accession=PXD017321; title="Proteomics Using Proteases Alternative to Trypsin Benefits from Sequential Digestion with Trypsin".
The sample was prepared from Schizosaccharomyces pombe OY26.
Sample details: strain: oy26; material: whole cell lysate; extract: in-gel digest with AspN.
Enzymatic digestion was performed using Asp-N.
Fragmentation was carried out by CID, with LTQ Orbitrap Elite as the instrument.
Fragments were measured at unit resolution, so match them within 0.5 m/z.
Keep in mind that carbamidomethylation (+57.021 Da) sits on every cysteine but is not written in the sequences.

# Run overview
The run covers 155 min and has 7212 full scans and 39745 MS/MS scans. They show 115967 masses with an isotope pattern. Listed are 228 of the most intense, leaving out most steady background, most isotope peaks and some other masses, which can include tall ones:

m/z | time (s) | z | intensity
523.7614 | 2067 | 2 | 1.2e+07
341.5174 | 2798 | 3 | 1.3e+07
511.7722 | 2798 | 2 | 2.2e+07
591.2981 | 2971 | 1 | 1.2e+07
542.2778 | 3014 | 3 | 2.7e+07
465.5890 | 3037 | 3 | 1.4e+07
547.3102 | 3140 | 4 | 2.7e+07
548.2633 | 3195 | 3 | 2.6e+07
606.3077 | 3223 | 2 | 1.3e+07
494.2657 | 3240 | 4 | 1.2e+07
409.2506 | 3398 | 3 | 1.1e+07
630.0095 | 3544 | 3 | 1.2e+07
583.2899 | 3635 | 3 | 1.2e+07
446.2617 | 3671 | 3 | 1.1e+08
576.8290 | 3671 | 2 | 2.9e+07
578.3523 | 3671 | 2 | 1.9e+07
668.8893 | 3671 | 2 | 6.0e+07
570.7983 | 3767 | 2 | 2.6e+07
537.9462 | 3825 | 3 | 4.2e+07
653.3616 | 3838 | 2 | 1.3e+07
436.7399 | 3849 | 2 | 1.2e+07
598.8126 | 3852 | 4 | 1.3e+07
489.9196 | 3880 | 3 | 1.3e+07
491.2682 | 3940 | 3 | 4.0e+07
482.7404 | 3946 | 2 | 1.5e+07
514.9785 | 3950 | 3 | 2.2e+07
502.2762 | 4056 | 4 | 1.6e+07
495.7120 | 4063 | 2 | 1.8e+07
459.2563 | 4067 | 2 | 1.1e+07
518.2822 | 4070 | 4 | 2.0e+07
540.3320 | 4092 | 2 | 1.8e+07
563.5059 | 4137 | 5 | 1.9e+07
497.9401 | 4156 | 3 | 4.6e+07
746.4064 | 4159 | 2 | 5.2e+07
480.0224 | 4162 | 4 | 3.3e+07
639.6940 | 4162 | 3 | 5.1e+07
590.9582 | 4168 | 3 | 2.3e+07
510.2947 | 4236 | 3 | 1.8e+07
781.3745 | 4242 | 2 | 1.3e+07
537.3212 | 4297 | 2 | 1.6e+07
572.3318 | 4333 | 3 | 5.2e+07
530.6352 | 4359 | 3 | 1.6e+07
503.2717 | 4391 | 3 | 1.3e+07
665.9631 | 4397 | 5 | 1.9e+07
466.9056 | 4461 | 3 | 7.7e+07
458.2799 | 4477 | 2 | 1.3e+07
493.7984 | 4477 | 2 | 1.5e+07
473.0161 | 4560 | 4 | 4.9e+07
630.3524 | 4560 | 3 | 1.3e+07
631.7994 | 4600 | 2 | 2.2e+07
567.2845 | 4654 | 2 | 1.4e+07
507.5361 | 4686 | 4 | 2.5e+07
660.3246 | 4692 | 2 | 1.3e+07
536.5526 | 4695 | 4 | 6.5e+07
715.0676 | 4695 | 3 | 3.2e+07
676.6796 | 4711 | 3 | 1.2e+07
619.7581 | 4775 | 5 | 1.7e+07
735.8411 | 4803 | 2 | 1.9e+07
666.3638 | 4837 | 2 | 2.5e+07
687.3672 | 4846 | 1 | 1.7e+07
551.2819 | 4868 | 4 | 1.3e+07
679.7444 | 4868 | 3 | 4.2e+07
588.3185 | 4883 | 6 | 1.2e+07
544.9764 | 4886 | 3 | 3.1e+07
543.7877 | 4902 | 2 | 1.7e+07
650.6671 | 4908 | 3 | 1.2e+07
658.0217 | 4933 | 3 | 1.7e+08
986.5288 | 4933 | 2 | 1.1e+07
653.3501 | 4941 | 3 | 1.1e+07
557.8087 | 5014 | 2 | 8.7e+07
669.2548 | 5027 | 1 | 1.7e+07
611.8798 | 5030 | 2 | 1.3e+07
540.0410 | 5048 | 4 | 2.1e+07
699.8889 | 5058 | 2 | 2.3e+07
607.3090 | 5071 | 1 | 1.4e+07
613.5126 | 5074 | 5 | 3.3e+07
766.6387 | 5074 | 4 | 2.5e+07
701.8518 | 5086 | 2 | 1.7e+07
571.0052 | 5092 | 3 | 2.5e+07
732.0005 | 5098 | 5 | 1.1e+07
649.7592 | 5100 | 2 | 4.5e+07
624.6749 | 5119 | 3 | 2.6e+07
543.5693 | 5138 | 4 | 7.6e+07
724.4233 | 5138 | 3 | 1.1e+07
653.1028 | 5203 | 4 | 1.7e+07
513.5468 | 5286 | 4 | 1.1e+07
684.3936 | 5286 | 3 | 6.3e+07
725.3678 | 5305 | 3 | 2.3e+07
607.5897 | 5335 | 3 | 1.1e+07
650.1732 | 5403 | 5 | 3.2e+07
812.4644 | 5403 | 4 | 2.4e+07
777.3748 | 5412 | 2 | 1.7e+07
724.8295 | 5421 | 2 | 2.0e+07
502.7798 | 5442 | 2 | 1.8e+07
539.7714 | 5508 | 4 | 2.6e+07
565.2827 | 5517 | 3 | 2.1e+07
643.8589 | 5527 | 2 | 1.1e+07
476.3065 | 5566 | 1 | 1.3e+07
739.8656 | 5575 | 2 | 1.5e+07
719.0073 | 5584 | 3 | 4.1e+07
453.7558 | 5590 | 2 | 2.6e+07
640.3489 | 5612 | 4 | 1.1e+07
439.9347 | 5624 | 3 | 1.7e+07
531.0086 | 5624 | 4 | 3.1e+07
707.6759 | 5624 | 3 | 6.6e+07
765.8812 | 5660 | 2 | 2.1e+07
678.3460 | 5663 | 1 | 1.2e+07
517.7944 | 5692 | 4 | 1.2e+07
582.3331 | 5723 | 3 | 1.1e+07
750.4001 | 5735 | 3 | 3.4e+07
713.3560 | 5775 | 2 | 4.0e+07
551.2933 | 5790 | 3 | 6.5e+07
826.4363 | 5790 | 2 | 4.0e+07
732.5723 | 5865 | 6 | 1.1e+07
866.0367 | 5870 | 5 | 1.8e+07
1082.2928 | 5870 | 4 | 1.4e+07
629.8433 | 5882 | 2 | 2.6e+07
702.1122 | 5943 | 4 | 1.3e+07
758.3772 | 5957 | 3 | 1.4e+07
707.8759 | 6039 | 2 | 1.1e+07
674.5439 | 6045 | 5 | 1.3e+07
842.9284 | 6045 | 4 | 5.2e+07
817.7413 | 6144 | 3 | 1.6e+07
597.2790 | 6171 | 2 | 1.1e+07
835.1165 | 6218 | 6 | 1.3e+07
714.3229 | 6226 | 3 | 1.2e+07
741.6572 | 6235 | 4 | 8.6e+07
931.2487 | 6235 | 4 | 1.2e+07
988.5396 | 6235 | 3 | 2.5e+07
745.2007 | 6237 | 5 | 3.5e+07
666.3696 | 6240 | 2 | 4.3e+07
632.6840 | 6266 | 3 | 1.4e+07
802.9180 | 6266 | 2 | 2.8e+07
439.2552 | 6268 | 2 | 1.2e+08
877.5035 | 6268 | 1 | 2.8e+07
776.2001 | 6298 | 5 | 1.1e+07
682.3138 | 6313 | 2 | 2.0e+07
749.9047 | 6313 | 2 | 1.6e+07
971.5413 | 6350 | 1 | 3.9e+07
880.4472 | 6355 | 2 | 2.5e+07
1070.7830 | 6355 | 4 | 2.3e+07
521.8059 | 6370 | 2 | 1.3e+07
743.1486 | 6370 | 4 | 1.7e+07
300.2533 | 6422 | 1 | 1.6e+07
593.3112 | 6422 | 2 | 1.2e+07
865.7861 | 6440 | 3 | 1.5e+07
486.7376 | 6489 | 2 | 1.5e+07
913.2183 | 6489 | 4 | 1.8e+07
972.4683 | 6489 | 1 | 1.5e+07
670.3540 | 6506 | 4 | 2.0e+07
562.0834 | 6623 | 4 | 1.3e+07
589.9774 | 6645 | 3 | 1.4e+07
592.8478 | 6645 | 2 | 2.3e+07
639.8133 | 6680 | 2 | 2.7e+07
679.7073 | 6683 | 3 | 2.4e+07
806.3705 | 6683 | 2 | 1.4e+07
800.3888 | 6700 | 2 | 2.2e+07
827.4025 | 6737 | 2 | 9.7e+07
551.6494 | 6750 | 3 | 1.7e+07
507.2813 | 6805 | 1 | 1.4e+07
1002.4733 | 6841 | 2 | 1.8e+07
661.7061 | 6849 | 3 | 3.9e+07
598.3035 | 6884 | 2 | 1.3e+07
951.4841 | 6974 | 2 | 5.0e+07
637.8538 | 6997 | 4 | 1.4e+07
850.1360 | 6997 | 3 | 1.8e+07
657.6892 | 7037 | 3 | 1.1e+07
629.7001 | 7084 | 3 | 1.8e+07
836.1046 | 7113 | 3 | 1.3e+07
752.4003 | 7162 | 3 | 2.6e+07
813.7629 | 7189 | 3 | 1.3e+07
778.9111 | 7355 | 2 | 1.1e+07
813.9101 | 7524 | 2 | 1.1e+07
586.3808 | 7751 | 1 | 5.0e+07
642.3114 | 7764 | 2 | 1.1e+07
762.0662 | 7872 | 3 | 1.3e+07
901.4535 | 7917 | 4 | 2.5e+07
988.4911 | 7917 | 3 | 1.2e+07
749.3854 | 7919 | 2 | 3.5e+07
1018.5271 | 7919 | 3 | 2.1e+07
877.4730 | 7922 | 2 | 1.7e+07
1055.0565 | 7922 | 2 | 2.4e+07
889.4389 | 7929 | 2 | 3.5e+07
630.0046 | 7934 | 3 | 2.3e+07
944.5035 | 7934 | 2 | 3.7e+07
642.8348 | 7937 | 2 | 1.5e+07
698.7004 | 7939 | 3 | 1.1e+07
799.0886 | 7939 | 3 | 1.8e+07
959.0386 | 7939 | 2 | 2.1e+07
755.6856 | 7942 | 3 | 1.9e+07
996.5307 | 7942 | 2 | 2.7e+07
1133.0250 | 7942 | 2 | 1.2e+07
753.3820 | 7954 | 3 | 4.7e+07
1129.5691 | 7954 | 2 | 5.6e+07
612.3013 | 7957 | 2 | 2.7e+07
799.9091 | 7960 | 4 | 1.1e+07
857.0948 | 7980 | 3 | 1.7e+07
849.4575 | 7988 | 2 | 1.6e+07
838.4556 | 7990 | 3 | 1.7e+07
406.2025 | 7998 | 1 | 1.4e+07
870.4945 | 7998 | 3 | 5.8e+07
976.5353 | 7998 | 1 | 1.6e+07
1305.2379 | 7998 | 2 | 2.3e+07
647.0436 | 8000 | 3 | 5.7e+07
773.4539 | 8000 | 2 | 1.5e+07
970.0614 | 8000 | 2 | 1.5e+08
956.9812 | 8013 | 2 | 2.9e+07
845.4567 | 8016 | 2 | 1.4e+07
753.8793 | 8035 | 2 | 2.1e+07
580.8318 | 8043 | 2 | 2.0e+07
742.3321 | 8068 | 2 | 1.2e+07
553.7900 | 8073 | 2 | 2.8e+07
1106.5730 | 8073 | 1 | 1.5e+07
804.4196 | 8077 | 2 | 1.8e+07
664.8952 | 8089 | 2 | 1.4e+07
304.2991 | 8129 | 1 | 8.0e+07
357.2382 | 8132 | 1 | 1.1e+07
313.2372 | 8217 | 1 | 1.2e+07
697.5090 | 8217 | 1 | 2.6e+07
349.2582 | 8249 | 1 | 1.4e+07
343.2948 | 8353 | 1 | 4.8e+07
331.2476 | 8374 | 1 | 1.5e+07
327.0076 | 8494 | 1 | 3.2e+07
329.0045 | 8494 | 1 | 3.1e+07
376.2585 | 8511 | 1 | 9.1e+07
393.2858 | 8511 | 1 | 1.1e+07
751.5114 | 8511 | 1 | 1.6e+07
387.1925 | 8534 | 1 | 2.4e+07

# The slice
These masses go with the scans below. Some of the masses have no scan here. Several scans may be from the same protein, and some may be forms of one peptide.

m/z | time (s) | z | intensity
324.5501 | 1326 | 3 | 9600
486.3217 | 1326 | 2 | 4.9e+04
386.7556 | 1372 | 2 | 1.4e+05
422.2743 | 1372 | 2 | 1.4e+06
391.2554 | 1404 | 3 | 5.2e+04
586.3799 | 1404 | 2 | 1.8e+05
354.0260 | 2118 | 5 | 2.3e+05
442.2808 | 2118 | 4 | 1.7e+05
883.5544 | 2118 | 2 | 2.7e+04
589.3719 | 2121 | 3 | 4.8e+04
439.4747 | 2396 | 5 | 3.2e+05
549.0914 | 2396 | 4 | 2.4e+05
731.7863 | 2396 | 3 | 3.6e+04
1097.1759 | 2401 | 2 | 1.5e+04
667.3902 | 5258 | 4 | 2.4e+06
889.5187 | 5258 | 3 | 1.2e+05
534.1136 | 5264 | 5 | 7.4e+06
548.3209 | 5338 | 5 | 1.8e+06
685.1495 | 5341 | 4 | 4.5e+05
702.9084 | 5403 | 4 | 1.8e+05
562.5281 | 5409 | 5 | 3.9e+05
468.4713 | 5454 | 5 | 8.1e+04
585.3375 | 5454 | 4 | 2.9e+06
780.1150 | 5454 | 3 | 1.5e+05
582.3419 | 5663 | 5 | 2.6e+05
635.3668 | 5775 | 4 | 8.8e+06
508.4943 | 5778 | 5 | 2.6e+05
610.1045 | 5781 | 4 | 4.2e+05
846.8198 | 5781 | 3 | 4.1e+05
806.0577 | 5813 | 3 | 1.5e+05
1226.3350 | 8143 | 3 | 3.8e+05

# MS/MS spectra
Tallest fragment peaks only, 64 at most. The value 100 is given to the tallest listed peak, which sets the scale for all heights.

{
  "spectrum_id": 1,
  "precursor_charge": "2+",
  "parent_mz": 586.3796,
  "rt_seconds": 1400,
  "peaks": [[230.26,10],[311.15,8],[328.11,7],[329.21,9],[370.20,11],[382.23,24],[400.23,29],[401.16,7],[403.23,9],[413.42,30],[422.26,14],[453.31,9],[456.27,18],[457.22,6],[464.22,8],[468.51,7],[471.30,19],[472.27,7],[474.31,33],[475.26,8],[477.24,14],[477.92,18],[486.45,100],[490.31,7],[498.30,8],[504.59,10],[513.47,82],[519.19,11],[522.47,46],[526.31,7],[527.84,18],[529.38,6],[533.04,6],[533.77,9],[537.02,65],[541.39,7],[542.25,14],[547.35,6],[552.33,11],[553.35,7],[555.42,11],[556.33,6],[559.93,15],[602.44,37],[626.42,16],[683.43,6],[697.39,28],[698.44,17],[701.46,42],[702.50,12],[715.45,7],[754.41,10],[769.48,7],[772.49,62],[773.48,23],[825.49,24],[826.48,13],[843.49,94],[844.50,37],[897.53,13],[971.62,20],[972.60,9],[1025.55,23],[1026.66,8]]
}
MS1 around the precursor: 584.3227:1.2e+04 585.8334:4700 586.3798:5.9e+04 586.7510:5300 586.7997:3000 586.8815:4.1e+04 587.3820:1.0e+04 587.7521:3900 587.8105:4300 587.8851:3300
Annotation: {"y10(2+)": 486.45, "y9": 843.49, "b11(2+)": 513.47, "y11(2+)": 537.02, "y8": 772.49, "y7": 701.46, "y9 M+1": 844.50, "y6": 602.44, "y5": 474.31, "b4": 400.23, "b4-H2O": 382.23, "b11": 1025.55, "y8 M+1": 773.48, "y10": 971.62, "b5": 471.30, "y5-H2O": 456.27, "y9(2+)": 422.26, "b10": 897.53, "y7 M+1": 702.50, "b6-H2O": 552.33, "y10 M+1": 972.60, "y4": 403.23, "b3": 329.21, "b5-H2O": 453.31, "b11 M+1": 1026.66, "y5 M+1": 475.26, "b3-H2O": 311.15, "b5 M+1": 472.27, "b4 M+1": 401.16, "b8": 769.48, "y7-H2O": 683.43}
Likeliest peptide: VTKAAVKAGAKK
Certainty: 0.99
Not ruled out: none close
Source protein: Elongation factor 1-alpha-A (tef101, P0CT53) (or a close relative)

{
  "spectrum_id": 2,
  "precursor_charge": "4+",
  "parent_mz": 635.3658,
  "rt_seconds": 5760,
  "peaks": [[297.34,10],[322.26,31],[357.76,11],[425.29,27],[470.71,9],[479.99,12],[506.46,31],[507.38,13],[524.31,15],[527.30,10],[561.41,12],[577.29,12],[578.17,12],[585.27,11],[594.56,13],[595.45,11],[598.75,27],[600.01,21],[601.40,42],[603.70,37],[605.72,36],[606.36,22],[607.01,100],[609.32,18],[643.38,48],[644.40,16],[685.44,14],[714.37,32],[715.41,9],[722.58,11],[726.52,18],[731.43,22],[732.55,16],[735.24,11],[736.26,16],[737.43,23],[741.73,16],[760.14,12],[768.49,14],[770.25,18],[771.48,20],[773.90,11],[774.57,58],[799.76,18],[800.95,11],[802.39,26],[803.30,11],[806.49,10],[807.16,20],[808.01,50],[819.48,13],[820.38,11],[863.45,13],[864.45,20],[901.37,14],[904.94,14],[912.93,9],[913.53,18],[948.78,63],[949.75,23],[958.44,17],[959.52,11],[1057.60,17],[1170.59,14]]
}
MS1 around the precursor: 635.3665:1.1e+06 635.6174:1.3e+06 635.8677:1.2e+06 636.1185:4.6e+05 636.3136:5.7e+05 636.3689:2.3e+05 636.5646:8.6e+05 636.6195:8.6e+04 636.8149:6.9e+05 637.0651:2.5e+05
Annotation: {"b18(2+)": 948.78, "y7": 643.38, "y19(3+)": 603.70, "y8": 714.37, "y7(2+)": 322.26, "b7": 802.39, "b6": 731.43, "b15(2+)": 799.76, "b9": 958.44, "b10": 1057.60, "y7 M+1": 644.40, "y15(2+)": 741.73, "b8": 901.37, "b11": 1170.59, "y17(2+)": 819.48, "b16(2+)": 863.45, "b9(2+)": 479.99, "b9 M+1": 959.52, "y12(2+)": 585.27, "b14(2+)": 735.24, "b7 M+1": 803.30, "b17(2+)": 912.93, "y8 M+1": 715.41}
Likeliest peptide: DMRQTVAVGVIKAVEKVAPGAAKVT
Certainty: 0.99
Not ruled out: none close
Source protein: Elongation factor 1-alpha-A (tef101, P0CT53) (or a close relative)

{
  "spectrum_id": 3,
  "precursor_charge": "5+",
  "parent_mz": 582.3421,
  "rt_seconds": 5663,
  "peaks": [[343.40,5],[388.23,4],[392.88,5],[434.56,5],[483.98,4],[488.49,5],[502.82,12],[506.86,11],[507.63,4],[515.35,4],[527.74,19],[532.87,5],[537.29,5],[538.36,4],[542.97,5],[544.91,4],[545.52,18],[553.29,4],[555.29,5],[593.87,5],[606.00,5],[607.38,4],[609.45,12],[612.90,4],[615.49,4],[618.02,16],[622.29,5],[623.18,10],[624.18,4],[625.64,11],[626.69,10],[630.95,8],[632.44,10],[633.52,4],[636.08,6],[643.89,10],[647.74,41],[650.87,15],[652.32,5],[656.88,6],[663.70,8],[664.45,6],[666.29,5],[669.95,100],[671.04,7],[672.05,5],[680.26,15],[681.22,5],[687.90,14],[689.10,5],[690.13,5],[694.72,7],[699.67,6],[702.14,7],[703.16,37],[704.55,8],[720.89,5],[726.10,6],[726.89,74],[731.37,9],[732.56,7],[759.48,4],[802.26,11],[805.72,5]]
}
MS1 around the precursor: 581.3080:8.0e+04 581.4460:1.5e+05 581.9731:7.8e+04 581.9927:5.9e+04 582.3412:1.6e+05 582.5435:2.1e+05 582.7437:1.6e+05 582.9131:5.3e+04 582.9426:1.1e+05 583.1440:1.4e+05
Against scan 2, the neutral mass is about 369.24 Da heavier. Shared peaks include that scan's b6 and b7. Shifted by that mass, divided by the ion's charge: scan 2's y7(2+) to 506.86 (y11(2+) here), y19(3+) to 726.89 (y23(3+) here).
Annotation: {"y21(3+)": 669.95, "y23(3+)": 726.89, "y22(3+)": 703.16, "y19(3+)": 618.02, "y20(3+)": 650.87, "y11(2+)": 506.86, "b7": 802.26, "b5": 632.44, "b6": 731.37, "y4": 388.23, "b5 M+1": 633.52}
Likeliest peptide: DMRQTVAVGVIKAVEKVAPGAAKVTKAAV
Certainty: 0.85
Not ruled out: none close
Source protein: Elongation factor 1-alpha-A (tef101, P0CT53) (or a close relative)

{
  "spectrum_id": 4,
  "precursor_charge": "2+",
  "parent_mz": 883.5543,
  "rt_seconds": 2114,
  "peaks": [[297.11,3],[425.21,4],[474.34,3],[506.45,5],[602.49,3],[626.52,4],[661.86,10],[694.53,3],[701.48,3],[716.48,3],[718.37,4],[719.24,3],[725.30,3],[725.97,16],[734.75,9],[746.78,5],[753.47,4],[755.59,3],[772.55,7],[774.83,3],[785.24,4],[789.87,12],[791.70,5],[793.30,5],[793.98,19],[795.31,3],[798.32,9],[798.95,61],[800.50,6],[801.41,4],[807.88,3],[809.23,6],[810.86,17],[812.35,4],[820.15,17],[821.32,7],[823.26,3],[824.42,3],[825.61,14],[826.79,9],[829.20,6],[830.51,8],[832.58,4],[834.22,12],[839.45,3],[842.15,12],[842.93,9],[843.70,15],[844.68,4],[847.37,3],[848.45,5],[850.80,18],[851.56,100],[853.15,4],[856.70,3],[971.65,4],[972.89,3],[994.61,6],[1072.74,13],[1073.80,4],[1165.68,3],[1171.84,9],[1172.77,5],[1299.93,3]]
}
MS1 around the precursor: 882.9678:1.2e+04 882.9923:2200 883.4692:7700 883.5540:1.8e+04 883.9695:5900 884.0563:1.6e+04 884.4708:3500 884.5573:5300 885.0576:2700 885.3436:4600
Relative to scan 1, this peptide measures about 594.35 Da heavier. Recurring here: scan 1's y5, y6, y7, y8, y9 and y10. Shifted by that mass, divided by the ion's charge: that scan's b4 to 994.61 (b11 here), b11(2+) to 810.86 (b18(2+) here), y11(2+) to 834.22 (y18(2+) here).
Annotation: {"y17(2+)": 798.95, "b18(2+)": 810.86, "y9": 843.70, "y11": 1072.74, "y18(2+)": 834.22, "y12": 1171.84, "y8": 772.55, "b11": 994.61, "y12 M+1": 1172.77, "y11 M+1": 1073.80, "y10": 971.65, "y9 M+1": 844.68, "y7": 701.48, "b8": 694.53, "a4": 297.11, "y13": 1299.93, "y5": 474.34, "y6": 602.49, "y8-NH3": 755.59}
Likeliest peptide: VAPGAAKVTKAAVKAGAKK
Certainty: 0.99
Not ruled out: none close
Source protein: Elongation factor 1-alpha-A (tef101, P0CT53) (or a close relative)

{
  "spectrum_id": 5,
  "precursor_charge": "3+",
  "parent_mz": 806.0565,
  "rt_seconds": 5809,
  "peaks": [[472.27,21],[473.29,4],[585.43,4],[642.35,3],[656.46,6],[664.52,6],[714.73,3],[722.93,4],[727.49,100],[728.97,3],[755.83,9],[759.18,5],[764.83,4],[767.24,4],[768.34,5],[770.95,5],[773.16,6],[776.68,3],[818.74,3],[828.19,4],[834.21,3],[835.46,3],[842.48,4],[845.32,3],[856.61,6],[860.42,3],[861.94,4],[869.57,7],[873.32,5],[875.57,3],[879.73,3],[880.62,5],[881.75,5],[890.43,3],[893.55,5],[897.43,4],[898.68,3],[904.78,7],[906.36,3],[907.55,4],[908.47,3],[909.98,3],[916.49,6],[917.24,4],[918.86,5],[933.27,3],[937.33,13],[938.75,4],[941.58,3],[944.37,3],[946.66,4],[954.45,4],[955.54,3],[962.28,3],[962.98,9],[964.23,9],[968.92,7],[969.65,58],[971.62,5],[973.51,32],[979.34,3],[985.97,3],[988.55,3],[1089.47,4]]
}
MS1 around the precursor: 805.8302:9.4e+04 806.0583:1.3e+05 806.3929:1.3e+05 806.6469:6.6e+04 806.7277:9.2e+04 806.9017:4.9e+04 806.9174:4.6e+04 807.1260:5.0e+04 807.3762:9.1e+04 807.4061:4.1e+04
Annotation: {"y4": 472.27, "b18-H2O(2+)": 964.23, "y6": 656.46, "y8": 971.62, "y4 M+1": 473.29, "b10": 1089.47, "y5": 585.43, "b9": 988.55}
Likeliest peptide: DSRAVLGECTPDGSWEAIPLSR
Certainty: 0.90
Not ruled out: none close
Source protein: Protein phosphatase 2C homolog C10F6.17c (SPAC10F6.17c, O14189)

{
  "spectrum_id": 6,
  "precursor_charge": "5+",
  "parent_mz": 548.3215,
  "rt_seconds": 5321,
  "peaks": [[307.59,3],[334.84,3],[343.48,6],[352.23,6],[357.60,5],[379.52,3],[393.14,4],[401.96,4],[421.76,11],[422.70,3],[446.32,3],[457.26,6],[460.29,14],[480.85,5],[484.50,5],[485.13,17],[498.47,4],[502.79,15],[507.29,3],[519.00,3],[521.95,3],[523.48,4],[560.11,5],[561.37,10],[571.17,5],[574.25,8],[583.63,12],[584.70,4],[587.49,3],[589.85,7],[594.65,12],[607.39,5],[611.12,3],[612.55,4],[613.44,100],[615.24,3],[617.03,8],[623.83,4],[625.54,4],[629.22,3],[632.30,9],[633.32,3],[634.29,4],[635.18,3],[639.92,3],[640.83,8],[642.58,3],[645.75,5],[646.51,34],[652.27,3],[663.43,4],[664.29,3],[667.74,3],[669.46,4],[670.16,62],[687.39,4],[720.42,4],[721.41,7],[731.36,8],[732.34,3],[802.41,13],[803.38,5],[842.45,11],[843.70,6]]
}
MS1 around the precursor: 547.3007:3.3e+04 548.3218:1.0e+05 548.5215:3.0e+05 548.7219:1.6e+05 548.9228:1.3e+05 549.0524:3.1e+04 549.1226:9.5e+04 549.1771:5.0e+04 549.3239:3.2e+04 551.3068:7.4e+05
Compared with scan 3, this peptide measures about 170.10 Da lighter. Recurring here: that scan's b5, b6 and b7. Shifted by that mass, divided by the ion's charge: scan 3's y11(2+) to 421.76 (y9(2+) here), y19(3+) to 561.37 (y17(3+) here), y21(3+) to 613.44 (y19(3+) here), y22(3+) to 646.51 (y20(3+) here), y23(3+) to 670.16 (y21(3+) here).
Annotation: {"y19(3+)": 613.44, "y21(3+)": 670.16, "y20(3+)": 646.51, "b7": 802.41, "y9(2+)": 421.76, "y9": 842.45, "y17(3+)": 561.37, "b5": 632.30, "b6": 731.36, "b7 M+1": 803.38, "y15(2+)": 720.42, "b5 M+1": 633.32, "b6 M+1": 732.34}
Likeliest peptide: DMRQTVAVGVIKAVEKVAPGAAKVTKA
Certainty: 0.99
Not ruled out: none close
Source protein: Elongation factor 1-alpha-A (tef101, P0CT53) (or a close relative)

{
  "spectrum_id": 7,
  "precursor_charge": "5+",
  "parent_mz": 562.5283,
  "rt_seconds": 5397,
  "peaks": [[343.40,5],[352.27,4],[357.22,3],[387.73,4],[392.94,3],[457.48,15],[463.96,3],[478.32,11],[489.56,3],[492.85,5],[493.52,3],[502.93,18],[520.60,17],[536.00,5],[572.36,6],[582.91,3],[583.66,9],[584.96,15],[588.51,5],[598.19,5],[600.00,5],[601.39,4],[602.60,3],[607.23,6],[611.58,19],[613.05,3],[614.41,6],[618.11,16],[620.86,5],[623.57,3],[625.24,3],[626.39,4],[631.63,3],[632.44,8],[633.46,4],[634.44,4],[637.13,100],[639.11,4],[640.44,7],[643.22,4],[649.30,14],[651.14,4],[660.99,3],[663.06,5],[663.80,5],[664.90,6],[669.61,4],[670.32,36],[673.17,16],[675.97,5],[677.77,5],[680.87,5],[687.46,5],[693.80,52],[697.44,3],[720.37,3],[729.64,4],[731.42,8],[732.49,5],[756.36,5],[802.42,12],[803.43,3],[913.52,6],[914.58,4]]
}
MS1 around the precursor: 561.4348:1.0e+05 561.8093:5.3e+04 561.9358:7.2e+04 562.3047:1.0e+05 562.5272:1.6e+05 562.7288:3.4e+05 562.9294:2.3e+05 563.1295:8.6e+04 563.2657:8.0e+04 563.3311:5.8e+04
Compared with scan 6, this peptide measures about 71.03 Da heavier. The peaks in common include scan 6's b5, b6 and b7. Moved by the same mass, divided by the ion's charge: scan 6's y9(2+) to 457.48 (y10(2+) here), y17(3+) to 584.96 (y18(3+) here), y19(3+) to 637.13 (y20(3+) here), y21(3+) to 693.80 (y22(3+) here).
Annotation: {"y20(3+)": 637.13, "y22(3+)": 693.80, "y19(3+)": 618.11, "y10(2+)": 457.48, "y18(3+)": 584.96, "b7": 802.42, "b5": 632.44, "b6": 731.42, "b6 M+1": 732.49, "b5 M+1": 633.46, "b7 M+1": 803.43}
Likeliest peptide: DMRQTVAVGVIKAVEKVAPGAAKVTKAA
Certainty: 0.90
Not ruled out: none close
Source protein: Elongation factor 1-alpha-A (tef101, P0CT53) (or a close relative)

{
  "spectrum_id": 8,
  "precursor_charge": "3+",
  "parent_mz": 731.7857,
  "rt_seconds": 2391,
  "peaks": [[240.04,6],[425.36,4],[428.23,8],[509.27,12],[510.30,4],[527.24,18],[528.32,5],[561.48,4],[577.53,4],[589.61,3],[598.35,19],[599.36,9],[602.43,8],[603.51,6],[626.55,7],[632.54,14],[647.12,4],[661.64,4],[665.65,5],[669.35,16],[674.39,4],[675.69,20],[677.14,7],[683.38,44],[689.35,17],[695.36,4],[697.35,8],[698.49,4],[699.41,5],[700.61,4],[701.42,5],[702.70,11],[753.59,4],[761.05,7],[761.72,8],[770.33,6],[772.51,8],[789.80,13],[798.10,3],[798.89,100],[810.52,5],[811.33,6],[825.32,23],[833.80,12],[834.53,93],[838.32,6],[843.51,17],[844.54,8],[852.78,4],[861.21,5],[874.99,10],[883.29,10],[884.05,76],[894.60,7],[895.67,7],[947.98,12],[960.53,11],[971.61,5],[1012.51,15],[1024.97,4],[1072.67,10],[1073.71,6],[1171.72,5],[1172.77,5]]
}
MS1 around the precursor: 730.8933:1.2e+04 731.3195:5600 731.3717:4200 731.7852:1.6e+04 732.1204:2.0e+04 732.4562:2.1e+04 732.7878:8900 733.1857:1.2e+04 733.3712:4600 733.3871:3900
Relative to scan 4, the neutral mass is about 427.24 Da heavier. The peaks in common include scan 4's y7, y8, y9, y10, y11, y12, y17(2+) and y18(2+).
Annotation: {"y17(2+)": 798.89, "y19(2+)": 884.05, "b22(3+) or y7-H2O": 683.38, "b6": 598.35, "b5": 527.24, "y9": 843.51, "y21(2+)": 1012.51, "y20(2+)": 947.98, "b5-H2O": 509.27, "y18(2+)": 833.80, "b21(2+)": 960.53, "y11": 1072.67, "y19-NH3(2+) or y19-H2O(2+)": 874.99, "b6 M+1": 599.36, "y8": 772.51, "y6": 602.43, "b4": 428.23, "y9 M+1": 844.54, "b10": 894.60, "y11 M+1": 1073.71, "y10": 971.61, "y12": 1171.72, "y7": 701.42, "b5 M+1": 528.32, "b12(2+)": 561.48, "b7": 695.36}
Likeliest peptide: AVEKVAPGAAKVTKAAVKAGAKK
Certainty: 0.99
Not ruled out: none close
Source protein: Elongation factor 1-alpha-A (tef101, P0CT53) (or a close relative)

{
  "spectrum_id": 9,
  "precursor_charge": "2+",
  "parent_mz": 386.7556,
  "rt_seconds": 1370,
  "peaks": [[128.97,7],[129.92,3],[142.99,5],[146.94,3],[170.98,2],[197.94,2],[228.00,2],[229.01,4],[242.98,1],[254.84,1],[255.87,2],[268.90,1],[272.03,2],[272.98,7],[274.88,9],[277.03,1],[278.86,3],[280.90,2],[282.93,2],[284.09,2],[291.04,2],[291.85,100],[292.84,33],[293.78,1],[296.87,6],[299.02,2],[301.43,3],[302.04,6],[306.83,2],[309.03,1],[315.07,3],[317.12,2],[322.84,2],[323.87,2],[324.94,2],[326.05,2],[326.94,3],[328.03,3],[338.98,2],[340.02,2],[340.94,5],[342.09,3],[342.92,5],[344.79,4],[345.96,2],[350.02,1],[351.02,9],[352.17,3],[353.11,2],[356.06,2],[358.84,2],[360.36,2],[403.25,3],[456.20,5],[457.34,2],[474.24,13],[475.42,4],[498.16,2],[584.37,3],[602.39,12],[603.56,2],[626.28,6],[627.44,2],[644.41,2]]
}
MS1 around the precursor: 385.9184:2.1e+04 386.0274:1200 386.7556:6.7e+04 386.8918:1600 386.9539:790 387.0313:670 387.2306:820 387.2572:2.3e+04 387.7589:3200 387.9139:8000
Against scan 1, this peptide measures about 399.25 Da lighter. Shared peaks include that scan's y4, y5 and y6. Moved by the same mass: scan 1's b10 to 498.16 (b6 here), b11 to 626.28 (b7 here).
Annotation: {"y5": 474.24, "y6": 602.39, "y2": 274.88, "y7(2+)": 351.02, "b7": 626.28, "a2": 142.99, "y5 M+1": 475.42, "y4": 403.25, "y1": 146.94, "b6": 498.16, "b7 M+1": 627.44, "y6 M+1": 603.56}
Likeliest peptide: AVKAGAKK
Certainty: 0.98
Not ruled out: none close
Source protein: Elongation factor 1-alpha-A (tef101, P0CT53) (or a close relative)

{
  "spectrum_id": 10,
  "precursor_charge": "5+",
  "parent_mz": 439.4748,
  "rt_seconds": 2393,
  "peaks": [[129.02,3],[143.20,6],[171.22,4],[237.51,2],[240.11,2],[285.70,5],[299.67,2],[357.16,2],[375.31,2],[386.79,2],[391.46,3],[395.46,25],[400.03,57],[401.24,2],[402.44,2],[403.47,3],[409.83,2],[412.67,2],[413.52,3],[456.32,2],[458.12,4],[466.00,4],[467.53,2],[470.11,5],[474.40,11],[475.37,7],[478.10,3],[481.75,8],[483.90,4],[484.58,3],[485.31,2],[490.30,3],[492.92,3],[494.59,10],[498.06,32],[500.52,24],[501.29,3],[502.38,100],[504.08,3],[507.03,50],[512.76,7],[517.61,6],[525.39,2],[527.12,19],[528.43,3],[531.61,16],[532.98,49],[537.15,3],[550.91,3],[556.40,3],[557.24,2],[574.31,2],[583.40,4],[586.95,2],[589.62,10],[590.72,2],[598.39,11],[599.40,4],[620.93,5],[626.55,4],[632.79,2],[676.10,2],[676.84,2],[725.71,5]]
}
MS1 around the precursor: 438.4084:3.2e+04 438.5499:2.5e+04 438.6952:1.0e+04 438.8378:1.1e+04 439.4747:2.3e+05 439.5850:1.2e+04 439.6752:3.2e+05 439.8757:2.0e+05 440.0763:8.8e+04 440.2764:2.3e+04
Annotation: {"y17(3+)": 532.98, "y16(3+)": 500.52, "b17(3+)": 531.61, "y5": 474.40, "b6": 598.39, "y16-H2O(3+)": 494.59, "y19(3+)": 589.62, "a2": 143.20, "b6 M+1": 599.40, "b2": 171.22}
Likeliest peptide: AVEKVAPGAAKVTKAAVKAGAKK
Certainty: 0.99
Not ruled out: none close
Source protein: Elongation factor 1-alpha-A (tef101, P0CT53) (or a close relative)

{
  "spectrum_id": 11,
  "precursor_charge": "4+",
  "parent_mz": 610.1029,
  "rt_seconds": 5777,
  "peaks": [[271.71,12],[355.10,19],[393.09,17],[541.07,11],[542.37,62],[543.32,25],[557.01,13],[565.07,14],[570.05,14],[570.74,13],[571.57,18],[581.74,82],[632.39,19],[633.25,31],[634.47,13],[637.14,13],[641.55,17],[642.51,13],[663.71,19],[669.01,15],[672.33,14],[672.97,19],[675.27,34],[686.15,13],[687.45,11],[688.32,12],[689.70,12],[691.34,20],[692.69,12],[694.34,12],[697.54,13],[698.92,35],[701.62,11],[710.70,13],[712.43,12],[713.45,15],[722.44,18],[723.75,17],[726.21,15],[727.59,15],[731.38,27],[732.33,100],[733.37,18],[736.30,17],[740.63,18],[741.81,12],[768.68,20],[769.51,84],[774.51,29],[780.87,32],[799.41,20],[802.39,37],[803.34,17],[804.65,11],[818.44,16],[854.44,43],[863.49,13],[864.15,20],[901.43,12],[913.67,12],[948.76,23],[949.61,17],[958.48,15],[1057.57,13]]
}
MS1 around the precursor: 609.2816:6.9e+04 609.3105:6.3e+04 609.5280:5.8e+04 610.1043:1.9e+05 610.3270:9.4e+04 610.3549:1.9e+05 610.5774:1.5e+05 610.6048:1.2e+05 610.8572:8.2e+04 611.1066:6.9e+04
Relative to scan 2, the neutral mass is about 101.05 Da lighter. Recurring here: that scan's b6, b7, b8, b9, b10, b15(2+), b16(2+) and b18(2+). Moved by the same mass, divided by the ion's charge: scan 2's y7 to 542.37 (y6 here), y15(2+) to 691.34 (y14(2+) here).
Annotation: {"y6": 542.37, "y18(2+)": 854.44, "b7": 802.39, "b6": 731.38, "y6 M+1": 543.32, "b18(2+)": 948.76, "b15(2+)": 799.41, "y14(2+)": 691.34, "b5": 632.39, "y15(2+)": 740.63, "b7 M+1": 803.34, "b6-H2O": 713.45, "b9": 958.48, "b10": 1057.57, "b16(2+)": 863.49, "y8": 712.43, "b8": 901.43}
Likeliest peptide: DMRQTVAVGVIKAVEKVAPGAAKV
Certainty: 0.99
Not ruled out: none close
Source protein: Elongation factor 1-alpha-A (tef101, P0CT53) (or a close relative)

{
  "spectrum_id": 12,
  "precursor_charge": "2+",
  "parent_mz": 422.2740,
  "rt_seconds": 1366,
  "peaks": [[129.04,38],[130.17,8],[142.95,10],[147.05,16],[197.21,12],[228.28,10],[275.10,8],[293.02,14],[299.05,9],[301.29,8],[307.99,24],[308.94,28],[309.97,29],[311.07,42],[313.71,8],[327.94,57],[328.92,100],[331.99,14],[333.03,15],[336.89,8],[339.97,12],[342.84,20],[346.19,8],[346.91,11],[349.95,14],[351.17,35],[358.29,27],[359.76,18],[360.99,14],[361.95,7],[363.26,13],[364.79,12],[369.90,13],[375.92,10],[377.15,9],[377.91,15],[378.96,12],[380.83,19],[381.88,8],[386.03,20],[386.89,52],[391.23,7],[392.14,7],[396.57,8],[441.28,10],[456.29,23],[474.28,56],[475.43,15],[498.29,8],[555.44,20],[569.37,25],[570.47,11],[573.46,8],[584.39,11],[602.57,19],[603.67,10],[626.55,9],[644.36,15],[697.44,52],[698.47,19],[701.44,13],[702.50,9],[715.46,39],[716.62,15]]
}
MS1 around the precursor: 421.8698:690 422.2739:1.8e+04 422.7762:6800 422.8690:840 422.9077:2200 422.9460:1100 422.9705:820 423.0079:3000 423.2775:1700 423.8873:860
Annotation: {"y5": 474.28, "b8": 697.44, "y8": 715.46, "y1-H2O": 129.04, "y8(2+)": 358.29, "b6": 569.37, "b8 M+1": 698.47, "y1": 147.05, "y7": 644.36, "y8 M+1": 716.62, "y5 M+1": 475.43, "b6 M+1": 570.47, "y6": 573.46, "b5": 498.29, "y4": 346.19, "y3": 275.10}
Likeliest peptide: KAAVKAGAK
Certainty: 0.80
Not ruled out: AAVKAGAKK (prob. 0.10)
The fragments do not clearly separate these candidates.

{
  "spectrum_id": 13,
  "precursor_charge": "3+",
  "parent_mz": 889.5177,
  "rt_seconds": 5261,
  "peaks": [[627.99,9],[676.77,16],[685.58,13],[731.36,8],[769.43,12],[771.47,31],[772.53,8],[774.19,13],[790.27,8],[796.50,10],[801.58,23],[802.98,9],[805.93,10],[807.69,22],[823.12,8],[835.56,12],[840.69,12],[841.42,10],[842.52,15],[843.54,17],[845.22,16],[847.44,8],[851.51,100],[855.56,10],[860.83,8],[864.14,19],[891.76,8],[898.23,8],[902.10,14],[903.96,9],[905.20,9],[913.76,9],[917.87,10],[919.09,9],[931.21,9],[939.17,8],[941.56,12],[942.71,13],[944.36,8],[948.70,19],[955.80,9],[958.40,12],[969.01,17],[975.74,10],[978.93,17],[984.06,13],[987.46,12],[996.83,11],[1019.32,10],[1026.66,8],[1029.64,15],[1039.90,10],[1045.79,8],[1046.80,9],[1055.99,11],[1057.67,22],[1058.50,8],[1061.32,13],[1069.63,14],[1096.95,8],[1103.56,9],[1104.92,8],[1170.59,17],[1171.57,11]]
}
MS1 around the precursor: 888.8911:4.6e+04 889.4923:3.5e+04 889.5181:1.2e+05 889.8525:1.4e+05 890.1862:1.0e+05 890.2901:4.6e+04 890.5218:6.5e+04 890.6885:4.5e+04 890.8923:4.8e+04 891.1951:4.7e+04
Compared with scan 2, the neutral mass is about 128.10 Da heavier. Recurring here: scan 2's b6, b9, b11 and b18(2+). Moved by the same mass: scan 2's y7 to 771.47 (y8 here), y8 to 842.52 (y9 here).
Annotation: {"y25(3+)": 851.51, "y8": 771.47, "b18(2+)": 948.70, "b11": 1170.59, "y9": 842.52, "y11": 1069.63, "b21(2+)": 1061.32, "y10": 941.56, "b9": 958.40, "b11 M+1": 1171.57, "b6": 731.36, "y8 M+1": 772.53}
Likeliest peptide: DMRQTVAVGVIKAVEKVAPGAAKVTK
Certainty: 0.90
Not ruled out: none close
Source protein: Elongation factor 1-alpha-A (tef101, P0CT53) (or a close relative)

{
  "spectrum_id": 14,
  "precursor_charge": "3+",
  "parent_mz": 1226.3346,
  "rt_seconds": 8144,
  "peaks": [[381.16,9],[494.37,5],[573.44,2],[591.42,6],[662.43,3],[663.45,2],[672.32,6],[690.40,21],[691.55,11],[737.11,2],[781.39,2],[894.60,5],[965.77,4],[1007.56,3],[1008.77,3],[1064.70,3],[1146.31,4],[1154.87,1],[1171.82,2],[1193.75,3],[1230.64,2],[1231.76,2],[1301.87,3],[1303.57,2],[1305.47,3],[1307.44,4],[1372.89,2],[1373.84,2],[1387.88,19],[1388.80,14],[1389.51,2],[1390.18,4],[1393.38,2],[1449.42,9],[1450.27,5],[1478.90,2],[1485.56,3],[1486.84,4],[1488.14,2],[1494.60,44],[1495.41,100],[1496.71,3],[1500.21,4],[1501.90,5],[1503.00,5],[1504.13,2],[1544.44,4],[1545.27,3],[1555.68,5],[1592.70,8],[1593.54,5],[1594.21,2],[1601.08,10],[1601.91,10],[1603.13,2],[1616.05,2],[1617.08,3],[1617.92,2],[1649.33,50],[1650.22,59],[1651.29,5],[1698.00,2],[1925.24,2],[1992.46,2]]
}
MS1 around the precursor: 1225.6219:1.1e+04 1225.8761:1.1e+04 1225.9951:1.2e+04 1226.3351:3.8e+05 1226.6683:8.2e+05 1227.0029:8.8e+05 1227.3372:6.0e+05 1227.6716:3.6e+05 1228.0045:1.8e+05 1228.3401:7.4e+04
Annotation: {"b34(2+)": 1649.33, "y30(2+)": 1494.60, "b7": 690.40, "y13": 1387.88, "y13 M+1": 1388.80, "b7 M+1": 691.55, "y3": 381.16, "b33(2+)": 1592.70, "b6": 591.42, "b7-H2O": 672.32, "y4": 494.37, "y8": 894.60, "y14": 1486.84, "y9": 965.77, "b27(2+)": 1307.44, "y30-H2O(2+)": 1485.56, "y10": 1064.70, "y19-NH3": 1925.24, "y15": 1616.05}
Likeliest peptide: DASAVFVPPPLAAGAIEEAIAAEVPLIVAITEGIPQH
Certainty: 0.90
Not ruled out: none close
Source protein: Succinate--CoA ligase [ADP-forming] subunit alpha, mitochondrial (SPAC16E8.17c, O13750)

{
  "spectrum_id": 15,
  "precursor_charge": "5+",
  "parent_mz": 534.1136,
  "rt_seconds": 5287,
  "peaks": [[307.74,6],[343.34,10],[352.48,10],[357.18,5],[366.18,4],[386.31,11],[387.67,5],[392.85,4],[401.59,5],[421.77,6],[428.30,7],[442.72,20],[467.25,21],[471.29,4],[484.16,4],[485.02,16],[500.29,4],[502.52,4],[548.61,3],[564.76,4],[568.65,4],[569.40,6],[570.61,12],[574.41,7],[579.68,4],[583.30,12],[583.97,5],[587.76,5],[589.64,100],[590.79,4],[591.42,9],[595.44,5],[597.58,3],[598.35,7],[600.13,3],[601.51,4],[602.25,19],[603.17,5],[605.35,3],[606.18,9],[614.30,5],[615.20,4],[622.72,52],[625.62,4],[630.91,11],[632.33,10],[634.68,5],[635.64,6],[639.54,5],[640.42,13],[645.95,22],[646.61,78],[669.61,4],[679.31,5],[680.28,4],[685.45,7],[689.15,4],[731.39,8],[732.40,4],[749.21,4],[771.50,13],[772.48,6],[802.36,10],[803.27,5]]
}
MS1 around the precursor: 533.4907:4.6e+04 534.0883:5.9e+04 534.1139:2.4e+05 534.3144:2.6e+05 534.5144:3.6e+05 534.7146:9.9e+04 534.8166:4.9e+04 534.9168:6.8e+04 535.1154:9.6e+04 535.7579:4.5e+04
Compared with scan 6, the neutral mass is about 71.04 Da lighter. Recurring here: scan 6's b5, b6 and b7. Shifted by that mass, divided by the ion's charge: that scan's y9 to 771.50 (y8 here), y19(3+) to 589.64 (y18(3+) here), y20(3+) to 622.72 (y19(3+) here).
Annotation: {"y18(3+)": 589.64, "y19(3+)": 622.72, "y8": 771.50, "y8(2+) or b3-NH3": 386.31, "b5": 632.33, "b7": 802.36, "b6": 731.39, "y8 M+1": 772.48, "b7 M+1": 803.27, "b6 M+1": 732.40}
Likeliest peptide: DMRQTVAVGVIKAVEKVAPGAAKVTK
Certainty: 0.90
Not ruled out: none close
Source protein: Elongation factor 1-alpha-A (tef101, P0CT53) (or a close relative)

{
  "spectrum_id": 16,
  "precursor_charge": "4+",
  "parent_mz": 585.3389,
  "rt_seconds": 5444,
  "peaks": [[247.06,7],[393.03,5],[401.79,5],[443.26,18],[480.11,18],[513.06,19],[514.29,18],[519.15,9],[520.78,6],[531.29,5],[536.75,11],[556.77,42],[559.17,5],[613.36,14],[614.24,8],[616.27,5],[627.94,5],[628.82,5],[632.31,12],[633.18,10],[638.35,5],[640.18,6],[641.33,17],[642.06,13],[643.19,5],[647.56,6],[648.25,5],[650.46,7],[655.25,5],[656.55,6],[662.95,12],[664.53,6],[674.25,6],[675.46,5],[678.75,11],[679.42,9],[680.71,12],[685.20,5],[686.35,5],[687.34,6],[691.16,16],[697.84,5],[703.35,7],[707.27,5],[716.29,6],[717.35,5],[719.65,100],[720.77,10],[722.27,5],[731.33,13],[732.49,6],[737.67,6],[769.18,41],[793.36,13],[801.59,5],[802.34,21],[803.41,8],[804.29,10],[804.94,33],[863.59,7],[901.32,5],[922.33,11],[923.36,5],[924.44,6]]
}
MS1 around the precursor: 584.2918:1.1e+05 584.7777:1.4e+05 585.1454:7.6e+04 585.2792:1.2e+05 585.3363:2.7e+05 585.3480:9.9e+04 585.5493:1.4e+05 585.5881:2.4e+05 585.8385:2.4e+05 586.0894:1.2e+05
Compared with scan 11, the neutral mass is about 99.06 Da lighter. Shared peaks include that scan's b5, b6, b7 and b16(2+). Shifted by that mass, divided by the ion's charge: scan 11's y6 to 443.26 (y5 here), y8 to 613.36 (y7 here), y15(2+) to 691.16 (y14(2+) here), y18(2+) to 804.94 (y17(2+) here).
Annotation: {"y15(2+)": 719.65, "y16(2+)": 769.18, "y17(2+)": 804.94, "b7": 802.34, "y15(3+) or b9(2+)": 480.11, "y5": 443.26, "y6": 514.29, "y14(2+)": 691.16, "y7": 613.36, "b6": 731.33, "b5": 632.31, "y17(3+)": 536.75, "b7 M+1": 803.41, "b2": 247.06, "b16(2+)": 863.59, "b6 M+1": 732.49, "y11(2+)": 520.78, "b4": 531.29}
Likeliest peptide: DMRQTVAVGVIKAVEKVAPGAAK
Certainty: 0.99
Not ruled out: none close
Source protein: Elongation factor 1-alpha-A (tef101, P0CT53) (or a close relative)

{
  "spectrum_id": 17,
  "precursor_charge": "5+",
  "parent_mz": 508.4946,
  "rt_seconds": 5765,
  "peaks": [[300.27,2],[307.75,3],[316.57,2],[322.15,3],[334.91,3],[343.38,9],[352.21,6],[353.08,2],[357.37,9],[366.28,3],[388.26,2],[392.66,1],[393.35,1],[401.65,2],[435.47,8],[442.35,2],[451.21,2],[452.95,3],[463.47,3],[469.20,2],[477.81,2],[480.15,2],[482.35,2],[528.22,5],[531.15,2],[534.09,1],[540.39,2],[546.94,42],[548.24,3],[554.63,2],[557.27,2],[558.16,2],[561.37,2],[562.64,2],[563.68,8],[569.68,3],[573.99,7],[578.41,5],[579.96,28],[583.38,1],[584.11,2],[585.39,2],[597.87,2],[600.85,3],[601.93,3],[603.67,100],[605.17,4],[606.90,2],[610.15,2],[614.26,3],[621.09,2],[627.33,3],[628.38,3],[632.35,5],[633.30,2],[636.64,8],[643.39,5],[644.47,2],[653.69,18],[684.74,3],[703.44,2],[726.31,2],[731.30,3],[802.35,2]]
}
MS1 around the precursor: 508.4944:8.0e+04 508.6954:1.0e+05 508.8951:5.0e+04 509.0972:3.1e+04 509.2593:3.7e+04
Same neutral mass as scan 2, in a different charge state and at about the same time. The peaks in common include that scan's b6, y7 and y19(3+).
Annotation: {"y19(3+)": 603.67, "y17(3+)": 546.94, "y18(3+)": 579.96, "y20(3+)": 636.64, "y7": 643.39, "b5": 632.35, "b6": 731.30, "b4": 531.15, "b5 M+1": 633.30, "y7 M+1": 644.47}
Likeliest peptide: DMRQTVAVGVIKAVEKVAPGAAKVT
Certainty: 0.90
Not ruled out: none close
Source protein: Elongation factor 1-alpha-A (tef101, P0CT53) (or a close relative)

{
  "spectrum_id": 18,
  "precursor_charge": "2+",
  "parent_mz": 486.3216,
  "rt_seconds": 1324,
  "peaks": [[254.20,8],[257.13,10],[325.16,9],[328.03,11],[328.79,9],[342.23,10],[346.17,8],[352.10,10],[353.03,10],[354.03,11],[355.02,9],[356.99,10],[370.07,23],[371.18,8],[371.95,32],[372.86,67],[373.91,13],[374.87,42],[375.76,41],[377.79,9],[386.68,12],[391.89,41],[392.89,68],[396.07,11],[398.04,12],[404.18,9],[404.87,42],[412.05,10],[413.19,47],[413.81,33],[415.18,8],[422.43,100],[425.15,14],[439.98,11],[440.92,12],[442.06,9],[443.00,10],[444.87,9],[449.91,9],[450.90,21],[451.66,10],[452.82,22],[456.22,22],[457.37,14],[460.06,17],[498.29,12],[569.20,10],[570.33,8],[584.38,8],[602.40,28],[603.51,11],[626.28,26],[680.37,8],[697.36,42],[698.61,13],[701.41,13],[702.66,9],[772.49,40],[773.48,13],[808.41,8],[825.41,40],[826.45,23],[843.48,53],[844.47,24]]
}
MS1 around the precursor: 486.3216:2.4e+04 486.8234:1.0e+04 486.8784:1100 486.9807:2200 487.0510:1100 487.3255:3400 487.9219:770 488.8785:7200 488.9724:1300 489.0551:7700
Compared with scan 9, the neutral mass is about 199.13 Da heavier. Recurring here: that scan's y6. Shifted by that mass: scan 9's b6 to 697.36 (b8 here), b7 to 825.41 (b9 here), y1 to 346.17 (y3 here).
Annotation: {"y9(2+)": 422.43, "y9": 843.48, "b8": 697.36, "y8": 772.49, "b9": 825.41, "y6": 602.40, "b7": 626.28, "y9 M+1": 844.47, "b9 M+1": 826.45, "b4": 370.07, "y7": 701.41, "y8 M+1": 773.48, "b5": 498.29, "y6 M+1": 603.51, "b6": 569.20, "b4-NH3": 353.03, "y2-H2O": 257.13, "b4-H2O": 352.10, "a4": 342.23, "y3": 346.17, "b3-NH3": 254.20, "b8-NH3": 680.37, "y6-H2O": 584.38, "b9-NH3": 808.41}
Likeliest peptide: KAAVKAGAKK
Certainty: 0.99
Not ruled out: none close
Source protein: Elongation factor 1-alpha-A (tef101, P0CT53) (or a close relative)

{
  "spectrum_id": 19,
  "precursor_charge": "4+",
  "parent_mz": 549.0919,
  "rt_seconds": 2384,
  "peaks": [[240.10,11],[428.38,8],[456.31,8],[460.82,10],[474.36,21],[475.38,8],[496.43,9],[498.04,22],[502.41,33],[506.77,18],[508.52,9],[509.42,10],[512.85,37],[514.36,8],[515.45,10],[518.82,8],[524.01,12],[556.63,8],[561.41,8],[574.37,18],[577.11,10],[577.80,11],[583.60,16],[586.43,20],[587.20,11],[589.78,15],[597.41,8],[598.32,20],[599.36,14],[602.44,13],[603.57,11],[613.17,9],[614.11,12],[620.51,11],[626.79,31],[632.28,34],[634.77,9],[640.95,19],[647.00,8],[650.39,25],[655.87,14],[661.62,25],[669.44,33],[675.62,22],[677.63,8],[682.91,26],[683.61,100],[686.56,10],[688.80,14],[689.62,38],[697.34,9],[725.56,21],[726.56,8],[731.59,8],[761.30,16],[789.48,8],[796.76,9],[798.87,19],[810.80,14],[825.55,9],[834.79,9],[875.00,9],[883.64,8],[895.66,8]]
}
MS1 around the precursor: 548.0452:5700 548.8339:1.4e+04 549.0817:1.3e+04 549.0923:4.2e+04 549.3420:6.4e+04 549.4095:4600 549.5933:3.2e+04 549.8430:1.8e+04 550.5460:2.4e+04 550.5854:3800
Same neutral mass as scan 8, at another charge and at about the same time. The peaks in common include scan 8's b4, b6, b12(2+), y6 and y19(2+).
Annotation: {"y20(3+)": 632.28, "y13(2+)": 650.39, "y5": 474.36, "b6": 598.32, "y12(2+)": 586.43, "y6": 602.44, "b17(2+)": 796.76, "y19(2+)": 883.64, "b4": 428.38, "y5 M+1": 475.38, "y5-H2O": 456.31, "b12(2+)": 561.41, "y17-H2O(2+)": 789.48}
Likeliest peptide: AVEKVAPGAAKVTKAAVKAGAKK
Certainty: 0.98
Not ruled out: none close
Source protein: Elongation factor 1-alpha-A (tef101, P0CT53) (or a close relative)

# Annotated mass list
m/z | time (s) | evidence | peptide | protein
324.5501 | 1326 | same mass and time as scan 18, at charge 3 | KAAVKAGAKK | tef101 (or a close relative)
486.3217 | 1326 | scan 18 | KAAVKAGAKK | tef101 (or a close relative)
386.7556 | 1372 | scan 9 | AVKAGAKK | tef101 (or a close relative)
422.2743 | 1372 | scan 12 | KAAVKAGAK (uncertain) | -
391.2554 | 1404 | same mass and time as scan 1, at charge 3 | VTKAAVKAGAKK | tef101 (or a close relative)
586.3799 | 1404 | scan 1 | VTKAAVKAGAKK | tef101 (or a close relative)
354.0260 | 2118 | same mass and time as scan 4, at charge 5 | VAPGAAKVTKAAVKAGAKK | tef101 (or a close relative)
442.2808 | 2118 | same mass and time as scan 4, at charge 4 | VAPGAAKVTKAAVKAGAKK | tef101 (or a close relative)
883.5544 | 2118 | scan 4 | VAPGAAKVTKAAVKAGAKK | tef101 (or a close relative)
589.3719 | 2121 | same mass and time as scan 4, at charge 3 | VAPGAAKVTKAAVKAGAKK | tef101 (or a close relative)
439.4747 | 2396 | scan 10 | AVEKVAPGAAKVTKAAVKAGAKK | tef101 (or a close relative)
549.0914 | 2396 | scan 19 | AVEKVAPGAAKVTKAAVKAGAKK | tef101 (or a close relative)
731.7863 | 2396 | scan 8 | AVEKVAPGAAKVTKAAVKAGAKK | tef101 (or a close relative)
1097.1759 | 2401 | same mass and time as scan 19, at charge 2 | AVEKVAPGAAKVTKAAVKAGAKK | tef101 (or a close relative)
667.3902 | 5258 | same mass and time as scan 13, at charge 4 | DMRQTVAVGVIKAVEKVAPGAAKVTK | tef101 (or a close relative)
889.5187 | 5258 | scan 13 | DMRQTVAVGVIKAVEKVAPGAAKVTK | tef101 (or a close relative)
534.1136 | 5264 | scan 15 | DMRQTVAVGVIKAVEKVAPGAAKVTK | tef101 (or a close relative)
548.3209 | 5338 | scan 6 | DMRQTVAVGVIKAVEKVAPGAAKVTKA | tef101 (or a close relative)
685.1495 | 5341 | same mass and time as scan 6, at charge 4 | DMRQTVAVGVIKAVEKVAPGAAKVTKA | tef101 (or a close relative)
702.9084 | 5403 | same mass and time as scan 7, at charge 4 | DMRQTVAVGVIKAVEKVAPGAAKVTKAA | tef101 (or a close relative)
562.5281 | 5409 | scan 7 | DMRQTVAVGVIKAVEKVAPGAAKVTKAA | tef101 (or a close relative)
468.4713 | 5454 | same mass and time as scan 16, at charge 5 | DMRQTVAVGVIKAVEKVAPGAAK | tef101 (or a close relative)
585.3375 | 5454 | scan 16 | DMRQTVAVGVIKAVEKVAPGAAK | tef101 (or a close relative)
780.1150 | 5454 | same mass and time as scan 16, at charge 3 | DMRQTVAVGVIKAVEKVAPGAAK | tef101 (or a close relative)
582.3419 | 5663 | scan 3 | DMRQTVAVGVIKAVEKVAPGAAKVTKAAV | tef101 (or a close relative)
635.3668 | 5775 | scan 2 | DMRQTVAVGVIKAVEKVAPGAAKVT | tef101 (or a close relative)
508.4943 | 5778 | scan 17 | DMRQTVAVGVIKAVEKVAPGAAKVT | tef101 (or a close relative)
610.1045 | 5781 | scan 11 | DMRQTVAVGVIKAVEKVAPGAAKV | tef101 (or a close relative)
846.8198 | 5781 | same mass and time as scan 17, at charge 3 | DMRQTVAVGVIKAVEKVAPGAAKVT | tef101 (or a close relative)
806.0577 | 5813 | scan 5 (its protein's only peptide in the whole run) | DSRAVLGECTPDGSWEAIPLSR | SPAC10F6.17c (rests on one peptide)
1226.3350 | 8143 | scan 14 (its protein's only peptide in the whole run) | DASAVFVPPPLAAGAIEEAIAAEVPLIVAITEGIPQH | SPAC16E8.17c (rests on one peptide)

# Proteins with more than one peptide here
- Scans 1, 2, 3, 4, 6, 7, 8, 9, 10, 11, 13, 15, 16, 17, 18 and 19: 12 peptides of Elongation factor 1-alpha-A (tef101, P0CT53). These scans cover residues 426-460 of its 460 residues. Each could also come from a close relative.